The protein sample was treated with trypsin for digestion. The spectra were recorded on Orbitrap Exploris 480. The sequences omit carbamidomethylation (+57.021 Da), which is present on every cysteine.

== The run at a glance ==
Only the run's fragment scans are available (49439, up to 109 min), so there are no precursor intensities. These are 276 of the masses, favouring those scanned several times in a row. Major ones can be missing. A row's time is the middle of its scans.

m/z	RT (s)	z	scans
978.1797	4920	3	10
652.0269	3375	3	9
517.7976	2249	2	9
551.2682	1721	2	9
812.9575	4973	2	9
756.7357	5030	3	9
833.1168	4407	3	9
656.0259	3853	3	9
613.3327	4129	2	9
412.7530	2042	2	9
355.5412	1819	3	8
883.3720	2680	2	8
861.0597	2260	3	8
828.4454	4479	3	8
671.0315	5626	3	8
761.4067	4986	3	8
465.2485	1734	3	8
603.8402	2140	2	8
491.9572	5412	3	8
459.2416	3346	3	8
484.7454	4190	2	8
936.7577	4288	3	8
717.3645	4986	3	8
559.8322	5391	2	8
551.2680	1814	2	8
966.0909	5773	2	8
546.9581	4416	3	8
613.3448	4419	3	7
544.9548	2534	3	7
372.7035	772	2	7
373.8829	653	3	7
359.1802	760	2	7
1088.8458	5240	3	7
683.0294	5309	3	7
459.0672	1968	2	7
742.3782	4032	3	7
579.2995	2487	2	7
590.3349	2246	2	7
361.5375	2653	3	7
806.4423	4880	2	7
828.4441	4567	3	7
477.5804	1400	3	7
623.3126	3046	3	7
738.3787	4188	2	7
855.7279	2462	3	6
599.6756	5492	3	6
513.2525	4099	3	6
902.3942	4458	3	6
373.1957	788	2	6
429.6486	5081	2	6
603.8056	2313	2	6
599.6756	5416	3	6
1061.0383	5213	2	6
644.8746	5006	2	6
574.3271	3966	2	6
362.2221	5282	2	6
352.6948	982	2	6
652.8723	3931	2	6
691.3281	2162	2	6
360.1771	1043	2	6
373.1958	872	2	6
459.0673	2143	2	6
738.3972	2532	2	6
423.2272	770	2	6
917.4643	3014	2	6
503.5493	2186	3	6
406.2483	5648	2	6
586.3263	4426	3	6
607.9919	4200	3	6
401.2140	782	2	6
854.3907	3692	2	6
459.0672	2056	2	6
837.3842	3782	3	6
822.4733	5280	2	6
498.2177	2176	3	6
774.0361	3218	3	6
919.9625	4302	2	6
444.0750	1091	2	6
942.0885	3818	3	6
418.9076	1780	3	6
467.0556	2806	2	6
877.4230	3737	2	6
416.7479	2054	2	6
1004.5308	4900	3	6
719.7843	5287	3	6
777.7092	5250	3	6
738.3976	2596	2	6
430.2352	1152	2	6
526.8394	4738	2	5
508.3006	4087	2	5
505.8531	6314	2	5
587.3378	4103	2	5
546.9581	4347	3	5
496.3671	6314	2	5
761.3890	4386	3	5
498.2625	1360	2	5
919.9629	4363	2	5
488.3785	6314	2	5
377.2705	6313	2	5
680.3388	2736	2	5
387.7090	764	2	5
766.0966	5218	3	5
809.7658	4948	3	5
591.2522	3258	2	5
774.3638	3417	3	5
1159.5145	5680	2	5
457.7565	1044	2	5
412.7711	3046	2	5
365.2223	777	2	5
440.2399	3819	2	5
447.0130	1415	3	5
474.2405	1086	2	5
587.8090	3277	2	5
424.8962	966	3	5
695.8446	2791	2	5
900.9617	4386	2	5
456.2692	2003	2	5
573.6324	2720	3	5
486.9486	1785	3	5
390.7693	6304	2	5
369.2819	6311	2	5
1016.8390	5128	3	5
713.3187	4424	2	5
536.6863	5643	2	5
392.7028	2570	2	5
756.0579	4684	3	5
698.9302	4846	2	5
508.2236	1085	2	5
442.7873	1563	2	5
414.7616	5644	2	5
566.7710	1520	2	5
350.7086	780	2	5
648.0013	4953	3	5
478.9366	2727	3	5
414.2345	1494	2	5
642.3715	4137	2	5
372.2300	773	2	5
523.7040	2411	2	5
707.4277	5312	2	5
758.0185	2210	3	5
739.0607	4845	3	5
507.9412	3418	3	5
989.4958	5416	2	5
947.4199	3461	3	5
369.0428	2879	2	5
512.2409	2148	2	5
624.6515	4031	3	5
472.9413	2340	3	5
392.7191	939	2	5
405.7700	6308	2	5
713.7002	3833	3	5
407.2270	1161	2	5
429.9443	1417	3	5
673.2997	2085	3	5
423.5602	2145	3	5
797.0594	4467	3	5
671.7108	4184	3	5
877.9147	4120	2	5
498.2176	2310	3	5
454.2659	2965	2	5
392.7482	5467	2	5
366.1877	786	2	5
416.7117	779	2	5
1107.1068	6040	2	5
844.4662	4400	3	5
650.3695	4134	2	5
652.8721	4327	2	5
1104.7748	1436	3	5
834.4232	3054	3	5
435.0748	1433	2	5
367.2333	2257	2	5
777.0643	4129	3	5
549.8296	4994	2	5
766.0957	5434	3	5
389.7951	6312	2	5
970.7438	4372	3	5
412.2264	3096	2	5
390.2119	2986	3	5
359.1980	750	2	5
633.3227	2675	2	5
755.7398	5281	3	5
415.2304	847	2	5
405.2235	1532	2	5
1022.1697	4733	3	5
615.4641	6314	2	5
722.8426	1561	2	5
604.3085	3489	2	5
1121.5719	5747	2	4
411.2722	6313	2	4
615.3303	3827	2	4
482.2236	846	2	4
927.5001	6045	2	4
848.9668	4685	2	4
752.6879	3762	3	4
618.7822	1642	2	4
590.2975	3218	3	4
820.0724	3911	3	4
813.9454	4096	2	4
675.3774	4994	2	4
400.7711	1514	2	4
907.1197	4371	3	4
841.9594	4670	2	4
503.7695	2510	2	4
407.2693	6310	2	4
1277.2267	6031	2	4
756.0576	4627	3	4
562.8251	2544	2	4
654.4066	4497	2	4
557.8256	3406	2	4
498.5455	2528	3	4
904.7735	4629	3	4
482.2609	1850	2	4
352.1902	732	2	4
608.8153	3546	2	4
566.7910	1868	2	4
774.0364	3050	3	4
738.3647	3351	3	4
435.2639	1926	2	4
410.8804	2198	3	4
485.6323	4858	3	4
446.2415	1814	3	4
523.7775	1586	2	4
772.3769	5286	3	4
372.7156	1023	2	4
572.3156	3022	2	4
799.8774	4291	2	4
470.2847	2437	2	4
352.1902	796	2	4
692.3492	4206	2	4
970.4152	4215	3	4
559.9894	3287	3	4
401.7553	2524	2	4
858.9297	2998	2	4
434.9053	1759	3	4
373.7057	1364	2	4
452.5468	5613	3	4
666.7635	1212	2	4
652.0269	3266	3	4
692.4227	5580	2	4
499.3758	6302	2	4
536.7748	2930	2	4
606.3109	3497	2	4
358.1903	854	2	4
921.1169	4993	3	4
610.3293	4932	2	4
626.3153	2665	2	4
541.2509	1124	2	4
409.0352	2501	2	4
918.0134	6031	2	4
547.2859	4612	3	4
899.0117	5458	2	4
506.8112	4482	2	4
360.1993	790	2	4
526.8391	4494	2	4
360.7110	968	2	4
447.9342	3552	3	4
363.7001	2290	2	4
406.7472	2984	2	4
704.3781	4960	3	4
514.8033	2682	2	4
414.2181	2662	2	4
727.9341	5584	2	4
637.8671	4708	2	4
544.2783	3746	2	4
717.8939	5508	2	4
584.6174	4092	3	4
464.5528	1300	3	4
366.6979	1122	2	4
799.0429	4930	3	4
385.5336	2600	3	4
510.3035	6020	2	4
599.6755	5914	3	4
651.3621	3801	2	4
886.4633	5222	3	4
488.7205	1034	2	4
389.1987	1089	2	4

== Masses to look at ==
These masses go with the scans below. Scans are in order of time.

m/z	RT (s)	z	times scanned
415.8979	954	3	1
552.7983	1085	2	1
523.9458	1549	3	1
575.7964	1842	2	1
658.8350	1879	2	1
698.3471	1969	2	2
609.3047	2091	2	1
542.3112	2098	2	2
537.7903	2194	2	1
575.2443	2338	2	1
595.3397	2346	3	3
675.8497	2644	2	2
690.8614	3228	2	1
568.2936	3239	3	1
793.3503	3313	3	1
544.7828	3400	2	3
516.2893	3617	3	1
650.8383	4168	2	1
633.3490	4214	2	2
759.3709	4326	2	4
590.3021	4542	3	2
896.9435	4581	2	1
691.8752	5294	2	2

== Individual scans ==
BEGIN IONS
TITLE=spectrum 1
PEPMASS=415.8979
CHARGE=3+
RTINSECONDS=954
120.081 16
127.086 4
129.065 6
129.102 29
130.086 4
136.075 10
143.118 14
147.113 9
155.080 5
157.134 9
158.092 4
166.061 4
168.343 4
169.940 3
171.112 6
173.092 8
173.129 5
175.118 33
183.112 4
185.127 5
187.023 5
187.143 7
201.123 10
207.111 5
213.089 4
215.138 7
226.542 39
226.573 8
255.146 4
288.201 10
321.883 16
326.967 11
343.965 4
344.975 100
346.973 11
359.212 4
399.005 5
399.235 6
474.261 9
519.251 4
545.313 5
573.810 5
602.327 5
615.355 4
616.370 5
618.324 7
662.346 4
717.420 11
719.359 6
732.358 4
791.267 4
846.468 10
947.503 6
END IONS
Explained peaks: y1 at 175.118 | y5 at 616.370 | y6 at 717.420 | y6++ at 359.212 | y7 at 846.468 | y8 at 947.503 | y8++ at 474.261 | y11++ at 573.810 | y1-NH3 at 158.092 | a2 at 129.102
Sequence: VGAATETALKER, 85%

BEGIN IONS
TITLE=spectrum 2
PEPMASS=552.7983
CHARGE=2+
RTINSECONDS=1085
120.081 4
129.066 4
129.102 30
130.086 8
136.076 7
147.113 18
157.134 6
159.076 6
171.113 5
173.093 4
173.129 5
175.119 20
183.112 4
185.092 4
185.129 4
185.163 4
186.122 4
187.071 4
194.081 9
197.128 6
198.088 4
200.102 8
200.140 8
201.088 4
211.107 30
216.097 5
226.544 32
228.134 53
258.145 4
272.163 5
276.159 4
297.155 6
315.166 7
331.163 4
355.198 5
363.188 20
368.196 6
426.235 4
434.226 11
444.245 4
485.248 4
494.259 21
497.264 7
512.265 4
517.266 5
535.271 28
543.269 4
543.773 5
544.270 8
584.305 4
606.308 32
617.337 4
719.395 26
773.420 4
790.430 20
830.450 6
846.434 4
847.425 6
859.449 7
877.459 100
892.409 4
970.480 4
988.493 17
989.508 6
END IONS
Explained peaks: y1 at 147.113 | y2 at 276.159 | y3 at 363.188 | y4 at 434.226 | y5 at 535.271 | y6 at 606.308 | y7 at 719.395 | y8 at 790.430 | y9 at 877.459 | b2 at 228.134 | b3 at 315.166 | y1-H2O at 129.102 | y1-NH3 at 130.086 | y2-H2O at 258.145 | y5-H2O at 517.266 | y9-H2O at 859.449 | y10-NH3 at 988.493 | y10-H2O++ at 494.259 | b2-NH3 at 211.107 | b3-H2O at 297.155 | b4-H2O at 368.196 | a2 at 200.140 | AL-CO internal at 157.134 | SA internal at 159.076 | AT internal at 173.093 | AL internal at 185.129 | QS-H2O internal at 198.088 | QS internal at 216.097 | ATAS internal at 331.163
Sequence: VQSALATASEK, 99%

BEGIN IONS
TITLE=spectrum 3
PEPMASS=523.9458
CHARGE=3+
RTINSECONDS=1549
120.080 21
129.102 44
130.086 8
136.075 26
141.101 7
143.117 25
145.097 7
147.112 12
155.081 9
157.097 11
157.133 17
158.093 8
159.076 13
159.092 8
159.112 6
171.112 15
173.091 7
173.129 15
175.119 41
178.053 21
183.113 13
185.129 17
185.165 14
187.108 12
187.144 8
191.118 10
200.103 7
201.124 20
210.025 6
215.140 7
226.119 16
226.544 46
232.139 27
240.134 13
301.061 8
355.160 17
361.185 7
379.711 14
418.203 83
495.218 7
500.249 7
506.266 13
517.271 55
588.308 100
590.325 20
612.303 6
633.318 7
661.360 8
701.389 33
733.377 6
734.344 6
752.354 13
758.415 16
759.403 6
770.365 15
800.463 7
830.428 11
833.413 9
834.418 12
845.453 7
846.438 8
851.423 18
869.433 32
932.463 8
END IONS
Explained peaks: y1 at 175.119 | y2 at 232.139 | y3 at 361.185 | y4 at 418.203 | y5 at 517.271 | y6 at 588.308 | y7 at 701.389 | y8 at 800.463 | b5 at 612.303 | b7 at 770.365 | b8 at 869.433 | y1-NH3 at 158.093 | y5-NH3 at 500.249 | b2-H2O at 240.134 | b7-H2O at 752.354 | b8-H2O at 851.423 | VG-CO internal at 129.102 | AV-CO internal at 143.117 | VG internal at 157.097 | IA-CO internal at 157.133 | GT internal at 159.076 | AV internal at 171.112 | TV-CO internal at 173.129 | TV-H2O internal at 183.113 | IA internal at 185.129 | TV internal at 201.124 | PQ internal at 226.119 | PQE internal at 355.160
Sequence: EKPQEGTVIAVGEGR, 99%

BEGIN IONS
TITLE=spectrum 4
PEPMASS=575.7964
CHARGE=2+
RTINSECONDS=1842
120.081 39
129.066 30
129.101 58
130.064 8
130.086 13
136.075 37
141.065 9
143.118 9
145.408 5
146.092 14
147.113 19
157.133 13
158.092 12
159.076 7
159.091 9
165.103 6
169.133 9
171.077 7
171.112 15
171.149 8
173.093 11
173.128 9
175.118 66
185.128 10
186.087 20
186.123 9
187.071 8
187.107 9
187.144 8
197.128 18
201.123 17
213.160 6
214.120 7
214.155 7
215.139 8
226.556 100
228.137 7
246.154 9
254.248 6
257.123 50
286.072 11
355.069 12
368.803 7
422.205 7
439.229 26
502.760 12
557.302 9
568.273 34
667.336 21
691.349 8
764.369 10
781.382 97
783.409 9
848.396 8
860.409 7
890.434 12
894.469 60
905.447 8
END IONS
Explained peaks: none
Sequence: unassigned

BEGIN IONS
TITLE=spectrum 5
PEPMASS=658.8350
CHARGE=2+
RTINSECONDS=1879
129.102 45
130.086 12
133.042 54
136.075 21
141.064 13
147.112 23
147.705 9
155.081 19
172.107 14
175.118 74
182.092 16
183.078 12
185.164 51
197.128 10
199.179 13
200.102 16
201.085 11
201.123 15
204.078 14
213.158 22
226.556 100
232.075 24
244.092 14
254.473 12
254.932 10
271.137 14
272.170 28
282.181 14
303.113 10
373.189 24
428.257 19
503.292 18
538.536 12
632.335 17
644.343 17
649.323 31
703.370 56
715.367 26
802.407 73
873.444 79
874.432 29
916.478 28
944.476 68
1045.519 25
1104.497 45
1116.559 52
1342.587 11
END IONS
Explained peaks: y1 at 175.118 | y2 at 272.170 | y4 at 428.257 | y6 at 644.343 | y7 at 715.367 | y8 at 802.407 | y9 at 873.444 | y10 at 944.476 | y11 at 1104.497 | b2 at 213.158 | b3 at 373.189 | b11 at 1045.519 | a2 at 185.164 | VP internal at 197.128 | CA-CO internal at 204.078 | CA internal at 232.075 | CAA internal at 303.113 | imm C(cam) at 133.042
Sequence: VLCAASASEGVPR, 99%
Apparently also in the isolation window: QAAENVAESLQR (2+), giving b2 at 200.102 | b3 at 271.137 | y4 at 503.292 | y5 at 632.335 | y6 at 703.370 | y8 at 916.478 | y10 at 1116.559

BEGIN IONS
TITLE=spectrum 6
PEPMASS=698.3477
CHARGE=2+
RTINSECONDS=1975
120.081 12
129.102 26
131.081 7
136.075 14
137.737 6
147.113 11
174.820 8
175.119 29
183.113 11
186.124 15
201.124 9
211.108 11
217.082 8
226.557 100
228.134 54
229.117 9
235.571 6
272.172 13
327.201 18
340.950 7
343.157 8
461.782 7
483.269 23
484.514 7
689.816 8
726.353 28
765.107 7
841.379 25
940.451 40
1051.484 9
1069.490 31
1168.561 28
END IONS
Explained peaks: y1 at 175.119 | y2 at 272.172 | y4 at 483.269 | y6 at 726.353 | y7 at 841.379 | y8 at 940.451 | y9 at 1069.490 | y10 at 1168.561 | b2 at 228.134 | b3 at 327.201 | y9-H2O at 1051.484 | b2-NH3 at 211.108 | VE-CO internal at 201.124 | VE internal at 229.117
Sequence: INVEVDNEPNPR, 99%

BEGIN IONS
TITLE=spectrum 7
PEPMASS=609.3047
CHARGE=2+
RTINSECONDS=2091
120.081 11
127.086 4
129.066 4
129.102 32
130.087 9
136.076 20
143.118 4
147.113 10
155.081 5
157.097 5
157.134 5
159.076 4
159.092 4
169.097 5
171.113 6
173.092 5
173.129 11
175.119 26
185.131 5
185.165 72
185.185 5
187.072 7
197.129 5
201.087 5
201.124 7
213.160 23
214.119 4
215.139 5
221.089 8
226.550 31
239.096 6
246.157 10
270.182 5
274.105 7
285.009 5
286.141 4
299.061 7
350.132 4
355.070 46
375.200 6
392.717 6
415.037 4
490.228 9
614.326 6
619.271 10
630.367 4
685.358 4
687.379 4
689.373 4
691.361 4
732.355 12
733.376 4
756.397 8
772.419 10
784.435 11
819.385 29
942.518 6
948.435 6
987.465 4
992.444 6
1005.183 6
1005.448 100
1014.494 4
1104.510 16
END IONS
Explained peaks: y1 at 175.119 | y2 at 246.157 | y3 at 375.200 | y4 at 490.228 | y5 at 619.271 | y6 at 732.355 | y7 at 819.385 | y8 at 948.435 | y9 at 1005.448 | y10 at 1104.510 | b2 at 213.160 | b3 at 270.182 | a2 at 185.165 | VG-CO internal at 129.102 | VG internal at 157.097 | GE-CO internal at 159.076 | EA-CO internal at 173.092 | SL-CO internal at 173.129 | GE internal at 187.072 | EA internal at 201.087 | SL internal at 201.124 | GES internal at 274.105 | VGE internal at 286.141
Sequence: IVGESLEDEAR, 99%

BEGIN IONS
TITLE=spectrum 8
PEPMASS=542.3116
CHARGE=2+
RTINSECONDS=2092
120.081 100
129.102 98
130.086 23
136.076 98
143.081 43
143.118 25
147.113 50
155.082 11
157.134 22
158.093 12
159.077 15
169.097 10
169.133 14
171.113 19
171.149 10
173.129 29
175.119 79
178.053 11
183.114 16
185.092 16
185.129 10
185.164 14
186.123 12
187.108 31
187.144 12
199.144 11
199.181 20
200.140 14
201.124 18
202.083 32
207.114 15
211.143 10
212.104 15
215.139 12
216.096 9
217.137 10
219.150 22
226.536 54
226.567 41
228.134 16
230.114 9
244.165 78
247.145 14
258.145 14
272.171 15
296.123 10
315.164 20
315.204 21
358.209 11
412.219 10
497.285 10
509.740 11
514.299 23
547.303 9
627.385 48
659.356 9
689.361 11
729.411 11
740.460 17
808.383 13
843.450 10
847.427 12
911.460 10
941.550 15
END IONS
Explained peaks: y1 at 147.113 | y2 at 244.165 | y3 at 315.204 | y5 at 514.299 | y6 at 627.385 | y7 at 740.460 | y9 at 941.550 | b2 at 143.081 | b3 at 230.114 | y1-H2O at 129.102 | y1-NH3 at 130.086 | b3-H2O at 212.104 | SNL internal at 315.164
Sequence: AASNLLQAAPK, 99%

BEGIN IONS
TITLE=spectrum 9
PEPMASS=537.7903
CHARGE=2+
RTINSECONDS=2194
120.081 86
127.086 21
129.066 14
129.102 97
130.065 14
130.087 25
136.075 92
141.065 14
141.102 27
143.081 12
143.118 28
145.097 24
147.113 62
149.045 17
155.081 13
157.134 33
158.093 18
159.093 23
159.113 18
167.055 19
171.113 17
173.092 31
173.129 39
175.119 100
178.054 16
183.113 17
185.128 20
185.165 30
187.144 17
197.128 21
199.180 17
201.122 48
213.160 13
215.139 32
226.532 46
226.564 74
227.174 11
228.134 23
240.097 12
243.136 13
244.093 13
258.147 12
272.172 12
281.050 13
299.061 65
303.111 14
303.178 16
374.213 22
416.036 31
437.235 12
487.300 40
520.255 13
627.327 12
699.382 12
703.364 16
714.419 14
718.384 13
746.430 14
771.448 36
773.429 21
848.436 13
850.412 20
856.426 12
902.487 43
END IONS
Explained peaks: y1 at 175.119 | y2 at 303.178 | y3 at 374.213 | y4 at 487.300 | y6 at 714.419 | y7 at 771.448 | y8 at 902.487 | b2 at 173.092 | y1-NH3 at 158.093 | b2-H2O at 155.081 | a2 at 145.097 | MGN internal at 303.111
Sequence: ATMGNIIAQR, 99%

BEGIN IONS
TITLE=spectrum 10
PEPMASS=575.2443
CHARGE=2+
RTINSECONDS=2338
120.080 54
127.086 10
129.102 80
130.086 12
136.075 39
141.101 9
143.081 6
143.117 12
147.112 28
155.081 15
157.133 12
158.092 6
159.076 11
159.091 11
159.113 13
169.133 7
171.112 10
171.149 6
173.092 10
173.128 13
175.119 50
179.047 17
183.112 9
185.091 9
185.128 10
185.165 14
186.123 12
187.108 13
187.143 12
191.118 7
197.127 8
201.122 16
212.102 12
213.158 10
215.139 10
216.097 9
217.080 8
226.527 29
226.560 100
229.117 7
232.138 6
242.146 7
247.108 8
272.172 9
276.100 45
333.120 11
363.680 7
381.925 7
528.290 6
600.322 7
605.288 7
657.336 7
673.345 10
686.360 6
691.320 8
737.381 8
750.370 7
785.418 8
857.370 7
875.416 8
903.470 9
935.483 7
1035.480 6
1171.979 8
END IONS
Explained peaks: y1 at 179.047 | y2 at 276.100 | y3 at 333.120 | b5 at 657.336 | b7-NH3 at 857.370 | imm W at 159.091
Sequence: KLWDNCGPC, 90%

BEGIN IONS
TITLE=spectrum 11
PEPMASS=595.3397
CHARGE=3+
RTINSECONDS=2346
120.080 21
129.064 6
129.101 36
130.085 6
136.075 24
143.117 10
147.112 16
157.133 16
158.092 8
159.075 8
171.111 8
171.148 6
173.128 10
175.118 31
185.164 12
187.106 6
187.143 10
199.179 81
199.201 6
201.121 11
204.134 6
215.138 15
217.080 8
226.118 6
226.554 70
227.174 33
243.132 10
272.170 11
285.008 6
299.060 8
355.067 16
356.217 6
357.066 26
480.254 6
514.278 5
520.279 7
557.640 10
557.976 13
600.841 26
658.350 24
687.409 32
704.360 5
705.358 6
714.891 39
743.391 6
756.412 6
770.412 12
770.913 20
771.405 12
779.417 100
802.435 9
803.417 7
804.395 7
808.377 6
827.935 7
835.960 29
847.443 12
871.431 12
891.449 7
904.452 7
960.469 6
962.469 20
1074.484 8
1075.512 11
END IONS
Explained peaks: y1 at 175.118 | y6 at 687.409 | y7 at 802.435 | y10++ at 600.841 | y11++ at 658.350 | y12++ at 714.891 | y13++ at 779.417 | y14++ at 835.960 | y14+++ at 557.640 | b2 at 227.174 | b3 at 356.217 | y1-NH3 at 158.092 | y13-H2O++ at 770.412 | y13-NH3++ at 770.913 | a2 at 199.179 | LS-CO internal at 173.128 | LS internal at 201.121 | IE-CO internal at 215.138 | IE internal at 243.132 | y14+++ isotope at 557.976
Sequence: IIELDKNRN(deam)NVVLSR, 80%; ILELDKNRN(deam)NVVLSR, 10%
These differ only by I and L, which have the same mass.

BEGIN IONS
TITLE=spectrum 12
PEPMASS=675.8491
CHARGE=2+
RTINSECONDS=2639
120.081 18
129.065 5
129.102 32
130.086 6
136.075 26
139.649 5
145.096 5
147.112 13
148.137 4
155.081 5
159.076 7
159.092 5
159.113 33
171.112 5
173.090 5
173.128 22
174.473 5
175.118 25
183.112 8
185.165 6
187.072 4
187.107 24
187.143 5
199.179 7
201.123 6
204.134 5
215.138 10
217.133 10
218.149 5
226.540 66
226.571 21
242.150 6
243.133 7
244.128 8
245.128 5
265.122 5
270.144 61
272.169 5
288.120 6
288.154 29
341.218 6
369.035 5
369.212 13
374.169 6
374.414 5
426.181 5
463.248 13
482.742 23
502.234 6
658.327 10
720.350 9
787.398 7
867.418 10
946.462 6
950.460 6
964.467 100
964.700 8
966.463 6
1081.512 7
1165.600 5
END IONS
Explained peaks: y1 at 147.112 | y2 at 218.149 | y5 at 463.248 | y7 at 720.350 | y8 at 867.418 | y9 at 964.467 | y9++ at 482.742 | b2 at 187.107 | b3 at 288.154 | y1-H2O at 129.102 | y1-NH3 at 130.086 | y2-NH3 at 201.123 | y9-H2O at 946.462 | b3-H2O at 270.144 | b4-H2O at 369.212 | a2 at 159.113 | TG internal at 159.076 | PF-CO internal at 217.133 | PF internal at 245.128 | PFE internal at 374.169 | imm F at 120.081
Sequence: SVTVPFEQTGSAK, 99%

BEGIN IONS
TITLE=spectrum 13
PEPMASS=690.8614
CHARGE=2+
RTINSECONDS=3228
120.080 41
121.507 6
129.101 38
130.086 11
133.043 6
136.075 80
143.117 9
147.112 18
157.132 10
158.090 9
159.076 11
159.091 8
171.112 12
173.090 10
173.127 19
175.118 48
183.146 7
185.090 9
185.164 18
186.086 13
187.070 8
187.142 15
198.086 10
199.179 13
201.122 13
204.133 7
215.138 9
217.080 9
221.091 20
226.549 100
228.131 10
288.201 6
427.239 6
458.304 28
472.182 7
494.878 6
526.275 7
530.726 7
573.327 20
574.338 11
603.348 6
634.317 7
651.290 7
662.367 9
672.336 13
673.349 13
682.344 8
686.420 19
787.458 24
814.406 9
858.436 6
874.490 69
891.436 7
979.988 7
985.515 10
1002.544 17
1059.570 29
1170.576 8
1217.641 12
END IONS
Explained peaks: y1 at 175.118 | y2 at 288.201 | y4 at 458.304 | y5 at 573.327 | y6 at 686.420 | y7 at 787.458 | y8 at 874.490 | y9 at 1002.544 | y10 at 1059.570 | y12 at 1217.641 | b2 at 221.091 | y1-NH3 at 158.090 | y9-NH3 at 985.515 | precursor-NH3++ at 682.344 | GI-CO internal at 143.117 | GT internal at 159.076 | GI internal at 171.112 | GQ internal at 186.086 | TI-CO internal at 187.142 | TI internal at 215.138 | imm Y at 136.075
Sequence: YGTGQSTIDGIIR, 99%

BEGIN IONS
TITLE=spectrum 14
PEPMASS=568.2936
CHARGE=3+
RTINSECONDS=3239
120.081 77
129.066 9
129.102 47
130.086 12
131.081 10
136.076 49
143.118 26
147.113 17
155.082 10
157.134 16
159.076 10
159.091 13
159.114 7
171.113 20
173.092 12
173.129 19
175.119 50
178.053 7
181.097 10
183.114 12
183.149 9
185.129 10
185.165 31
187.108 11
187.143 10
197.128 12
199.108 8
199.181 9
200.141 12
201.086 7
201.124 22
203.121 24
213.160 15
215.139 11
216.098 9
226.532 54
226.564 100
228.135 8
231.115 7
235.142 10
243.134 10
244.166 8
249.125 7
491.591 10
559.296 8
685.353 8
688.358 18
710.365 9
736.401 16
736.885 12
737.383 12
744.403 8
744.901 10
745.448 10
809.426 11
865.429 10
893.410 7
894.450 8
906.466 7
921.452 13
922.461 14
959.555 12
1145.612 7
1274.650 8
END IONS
Explained peaks: y1 at 175.119 | y6 at 745.448 | y8 at 959.555 | y10 at 1145.612 | y11 at 1274.650 | y12++ at 688.358 | y13++ at 736.885 | y13+++ at 491.591 | b2 at 231.115 | a2 at 203.121 | y13++ isotope at 737.383
Sequence: MVPTEDADVSKELLR, 90%

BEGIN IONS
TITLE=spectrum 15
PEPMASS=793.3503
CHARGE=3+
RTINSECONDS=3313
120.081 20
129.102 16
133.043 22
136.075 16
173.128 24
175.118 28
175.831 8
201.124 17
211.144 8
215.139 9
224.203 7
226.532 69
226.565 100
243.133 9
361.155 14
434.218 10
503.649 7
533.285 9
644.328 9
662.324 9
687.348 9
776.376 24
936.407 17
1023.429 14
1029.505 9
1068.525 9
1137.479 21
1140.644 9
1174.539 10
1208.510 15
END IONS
Explained peaks: y1 at 175.118 | y3 at 434.218 | y4 at 533.285 | y5 at 662.324 | y6 at 776.376 | y7 at 936.407 | y8 at 1023.429 | y9 at 1137.479 | y10 at 1208.510 | b2 at 201.124 | b3 at 361.155 | y5-H2O at 644.328 | a2 at 173.128 | imm C(cam) at 133.043
Sequence: SLCSPCGPTPLANSCNEVCVR, 99%

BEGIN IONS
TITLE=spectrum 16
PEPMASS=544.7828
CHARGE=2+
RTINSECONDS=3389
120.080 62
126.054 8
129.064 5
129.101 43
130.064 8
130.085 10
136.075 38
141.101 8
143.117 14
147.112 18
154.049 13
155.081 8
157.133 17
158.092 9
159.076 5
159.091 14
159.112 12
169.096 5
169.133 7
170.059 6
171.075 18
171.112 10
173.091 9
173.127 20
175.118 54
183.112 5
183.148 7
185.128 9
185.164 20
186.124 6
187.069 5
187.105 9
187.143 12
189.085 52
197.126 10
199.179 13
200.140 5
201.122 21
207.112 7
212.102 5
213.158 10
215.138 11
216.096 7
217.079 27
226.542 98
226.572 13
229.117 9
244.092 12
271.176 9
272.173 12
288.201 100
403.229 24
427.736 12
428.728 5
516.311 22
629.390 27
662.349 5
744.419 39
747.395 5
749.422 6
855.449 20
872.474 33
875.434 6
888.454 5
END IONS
Explained peaks: y1 at 175.118 | y2 at 288.201 | y3 at 403.229 | y4 at 516.311 | y5 at 629.390 | y6 at 744.419 | y7 at 872.474 | b2 at 217.079 | y1-NH3 at 158.092 | y2-NH3 at 271.176 | y7-NH3 at 855.449 | y7-H2O++ at 427.736 | a2 at 189.085
Sequence: SEQDLLDIR, 99%

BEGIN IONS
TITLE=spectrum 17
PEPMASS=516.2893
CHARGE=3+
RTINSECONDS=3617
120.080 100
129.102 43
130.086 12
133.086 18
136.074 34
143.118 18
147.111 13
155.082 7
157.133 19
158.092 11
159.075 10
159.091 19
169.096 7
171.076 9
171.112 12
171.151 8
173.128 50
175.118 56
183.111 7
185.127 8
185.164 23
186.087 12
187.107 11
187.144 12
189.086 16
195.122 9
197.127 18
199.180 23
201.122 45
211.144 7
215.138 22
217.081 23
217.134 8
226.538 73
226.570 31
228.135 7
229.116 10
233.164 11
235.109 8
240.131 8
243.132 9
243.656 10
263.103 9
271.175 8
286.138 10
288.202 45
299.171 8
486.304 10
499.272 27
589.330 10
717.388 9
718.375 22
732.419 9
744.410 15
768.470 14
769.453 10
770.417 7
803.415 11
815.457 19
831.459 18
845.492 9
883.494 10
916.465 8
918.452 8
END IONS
Explained peaks: y1 at 175.118 | y7 at 732.419 | y15++ at 717.388 | b2 at 171.112 | b3 at 228.135 | b4 at 299.171 | b8 at 744.410 | b9 at 815.457 | y1-NH3 at 158.092 | a2 at 143.118 | a4 at 271.175 | GGA internal at 186.087 | imm F at 120.080
Sequence: LGGARAAFAIGSRSGR, 55%

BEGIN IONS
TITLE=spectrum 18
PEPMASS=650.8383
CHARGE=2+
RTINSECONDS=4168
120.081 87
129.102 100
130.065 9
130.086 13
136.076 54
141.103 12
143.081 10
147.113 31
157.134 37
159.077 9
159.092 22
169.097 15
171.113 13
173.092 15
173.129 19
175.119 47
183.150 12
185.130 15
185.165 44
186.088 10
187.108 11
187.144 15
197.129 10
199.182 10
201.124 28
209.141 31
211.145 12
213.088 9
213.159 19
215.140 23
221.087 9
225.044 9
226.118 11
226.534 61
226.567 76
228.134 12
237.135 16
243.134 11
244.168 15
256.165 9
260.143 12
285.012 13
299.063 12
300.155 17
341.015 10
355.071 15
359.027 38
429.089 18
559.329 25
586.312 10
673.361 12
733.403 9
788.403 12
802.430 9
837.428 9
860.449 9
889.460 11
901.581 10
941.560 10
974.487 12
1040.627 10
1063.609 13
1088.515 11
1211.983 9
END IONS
Explained peaks: y1 at 147.113 | y5 at 559.329 | y6 at 673.361 | y7 at 788.403 | y8 at 974.487 | y9 at 1088.515 | b2 at 213.159 | y1-H2O at 129.102 | y1-NH3 at 130.086 | y2-NH3 at 201.124 | a2 at 185.165 | imm F at 120.081 | imm W at 159.092
Sequence: VLNWDNPPFAK, 90%

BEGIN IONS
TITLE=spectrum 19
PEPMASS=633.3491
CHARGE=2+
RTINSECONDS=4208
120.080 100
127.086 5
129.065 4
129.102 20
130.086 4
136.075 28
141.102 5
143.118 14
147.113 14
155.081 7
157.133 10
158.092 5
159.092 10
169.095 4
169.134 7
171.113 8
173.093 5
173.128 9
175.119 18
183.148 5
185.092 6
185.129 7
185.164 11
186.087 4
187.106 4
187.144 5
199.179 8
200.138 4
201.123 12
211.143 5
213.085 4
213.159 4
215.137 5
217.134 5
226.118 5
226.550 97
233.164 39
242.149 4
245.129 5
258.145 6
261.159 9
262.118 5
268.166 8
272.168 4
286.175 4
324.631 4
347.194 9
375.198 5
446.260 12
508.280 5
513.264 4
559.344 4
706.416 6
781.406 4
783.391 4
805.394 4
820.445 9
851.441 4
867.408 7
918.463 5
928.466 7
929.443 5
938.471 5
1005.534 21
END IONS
Explained peaks: y1 at 147.113 | y3 at 347.194 | y4 at 446.260 | y5 at 559.344 | y6 at 706.416 | y9 at 1005.534 | b2 at 261.159 | b7 at 820.445 | y1-H2O at 129.102 | y1-NH3 at 130.086 | y2-H2O at 258.145 | a2 at 233.164 | imm F at 120.080
Sequence: FLGQNFIVAEK, 99%

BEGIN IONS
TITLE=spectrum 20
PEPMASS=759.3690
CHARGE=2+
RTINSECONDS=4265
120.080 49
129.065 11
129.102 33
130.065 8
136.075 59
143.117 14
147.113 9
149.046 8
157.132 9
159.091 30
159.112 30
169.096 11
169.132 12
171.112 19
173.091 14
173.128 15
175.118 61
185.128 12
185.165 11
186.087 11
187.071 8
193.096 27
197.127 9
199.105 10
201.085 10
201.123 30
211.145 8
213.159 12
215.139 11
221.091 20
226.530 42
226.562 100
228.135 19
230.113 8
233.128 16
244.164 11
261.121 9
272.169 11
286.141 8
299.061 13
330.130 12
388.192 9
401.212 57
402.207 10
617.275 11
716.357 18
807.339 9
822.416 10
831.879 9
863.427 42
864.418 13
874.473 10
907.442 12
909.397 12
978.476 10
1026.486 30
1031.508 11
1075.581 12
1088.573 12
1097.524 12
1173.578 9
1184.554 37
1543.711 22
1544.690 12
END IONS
Explained peaks: y1 at 175.118 | y3 at 401.212 | y6 at 716.357 | y7 at 863.427 | y8 at 1026.486 | y9 at 1097.524 | y10 at 1184.554 | b2 at 221.091 | a2 at 193.096 | imm F at 120.080 | imm Y at 136.075
Sequence: GYISAYFVTDPER, 99%

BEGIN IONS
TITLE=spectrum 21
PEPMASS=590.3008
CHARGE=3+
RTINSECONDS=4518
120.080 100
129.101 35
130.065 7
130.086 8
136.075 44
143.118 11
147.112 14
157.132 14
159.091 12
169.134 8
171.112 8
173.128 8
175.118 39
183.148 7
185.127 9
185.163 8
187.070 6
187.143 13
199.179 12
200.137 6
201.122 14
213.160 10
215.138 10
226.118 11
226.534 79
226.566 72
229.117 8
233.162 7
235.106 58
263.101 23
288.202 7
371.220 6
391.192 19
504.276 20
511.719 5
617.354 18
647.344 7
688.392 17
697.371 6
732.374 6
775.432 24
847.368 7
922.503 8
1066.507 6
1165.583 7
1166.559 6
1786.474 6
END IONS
Explained peaks: y1 at 175.118 | y3 at 391.192 | y4 at 504.276 | y5 at 617.354 | y6 at 688.392 | y7 at 775.432 | y8 at 922.503 | y10 at 1165.583 | y11++ at 647.344 | b2 at 263.101 | a2 at 235.106 | AL-CO internal at 157.132 | LS-CO internal at 173.128 | AL internal at 185.127 | LS internal at 201.122 | imm F at 120.080
Sequence: DFVNKDQFSALLSER, 99%

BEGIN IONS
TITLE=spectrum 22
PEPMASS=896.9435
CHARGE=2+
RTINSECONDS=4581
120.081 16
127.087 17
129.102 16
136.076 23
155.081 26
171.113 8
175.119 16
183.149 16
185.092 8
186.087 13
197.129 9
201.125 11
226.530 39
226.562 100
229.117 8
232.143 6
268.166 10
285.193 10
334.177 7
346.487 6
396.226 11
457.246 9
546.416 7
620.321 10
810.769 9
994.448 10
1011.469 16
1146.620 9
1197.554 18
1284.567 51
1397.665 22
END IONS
Explained peaks: y1 at 175.119 | y2 at 232.143 | y5 at 457.246 | y6 at 620.321 | y9 at 1011.469 | y10 at 1197.554 | y11 at 1284.567 | y12 at 1397.665 | b2 at 155.081 | b3 at 268.166 | b4 at 396.226 | y9-NH3 at 994.448 | a2 at 127.087 | LS internal at 201.125 | imm Y at 136.076
Sequence: GPIQLSWNYNYGPAGR, 99%

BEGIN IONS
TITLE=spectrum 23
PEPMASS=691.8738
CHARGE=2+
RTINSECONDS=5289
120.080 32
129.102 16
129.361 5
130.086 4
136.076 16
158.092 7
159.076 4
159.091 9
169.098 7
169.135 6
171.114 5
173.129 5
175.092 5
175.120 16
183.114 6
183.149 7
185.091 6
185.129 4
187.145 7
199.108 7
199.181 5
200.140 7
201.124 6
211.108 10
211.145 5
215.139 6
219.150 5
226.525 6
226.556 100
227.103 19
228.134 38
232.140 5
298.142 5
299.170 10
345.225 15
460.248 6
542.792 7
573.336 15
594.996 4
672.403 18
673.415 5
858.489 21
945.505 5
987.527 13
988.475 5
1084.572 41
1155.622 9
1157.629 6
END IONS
Explained peaks: y1 at 175.120 | y2 at 232.140 | y3 at 345.225 | y4 at 460.248 | y5 at 573.336 | y6 at 672.403 | y7 at 858.489 | y8 at 987.527 | y9 at 1084.572 | y9++ at 542.792 | y10 at 1155.622 | b2 at 228.134 | b3 at 299.170 | y1-NH3 at 158.092 | b2-NH3 at 211.108 | a2 at 200.140 | AP internal at 169.098 | LG internal at 171.114 | PE-CO internal at 199.108 | PE internal at 227.103 | APE internal at 298.142 | imm W at 159.091
Sequence: LNAPEWVIDLGR, 99%

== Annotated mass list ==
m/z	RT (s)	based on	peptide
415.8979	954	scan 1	VGAATETALKER
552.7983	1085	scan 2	VQSALATASEK
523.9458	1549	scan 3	EKPQEGTVIAVGEGR
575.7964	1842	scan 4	no label
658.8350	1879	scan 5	VLCAASASEGVPR
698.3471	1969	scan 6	INVEVDNEPNPR
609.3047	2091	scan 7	IVGESLEDEAR
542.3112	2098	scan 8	AASNLLQAAPK
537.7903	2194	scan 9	ATMGNIIAQR
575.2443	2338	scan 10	KLWDNCGPC
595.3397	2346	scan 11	IIELDKNRN(deam)NVVLSR (I or L uncertain)
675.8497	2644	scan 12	SVTVPFEQTGSAK
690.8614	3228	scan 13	YGTGQSTIDGIIR
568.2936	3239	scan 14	MVPTEDADVSKELLR
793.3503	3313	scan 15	SLCSPCGPTPLANSCNEVCVR
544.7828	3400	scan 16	SEQDLLDIR
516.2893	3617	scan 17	LGGARAAFAIGSRSGR (uncertain)
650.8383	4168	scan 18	VLNWDNPPFAK
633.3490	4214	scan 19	FLGQNFIVAEK
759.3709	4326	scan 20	GYISAYFVTDPER
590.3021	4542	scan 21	DFVNKDQFSALLSER
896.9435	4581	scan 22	GPIQLSWNYNYGPAGR
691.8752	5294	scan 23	LNAPEWVIDLGR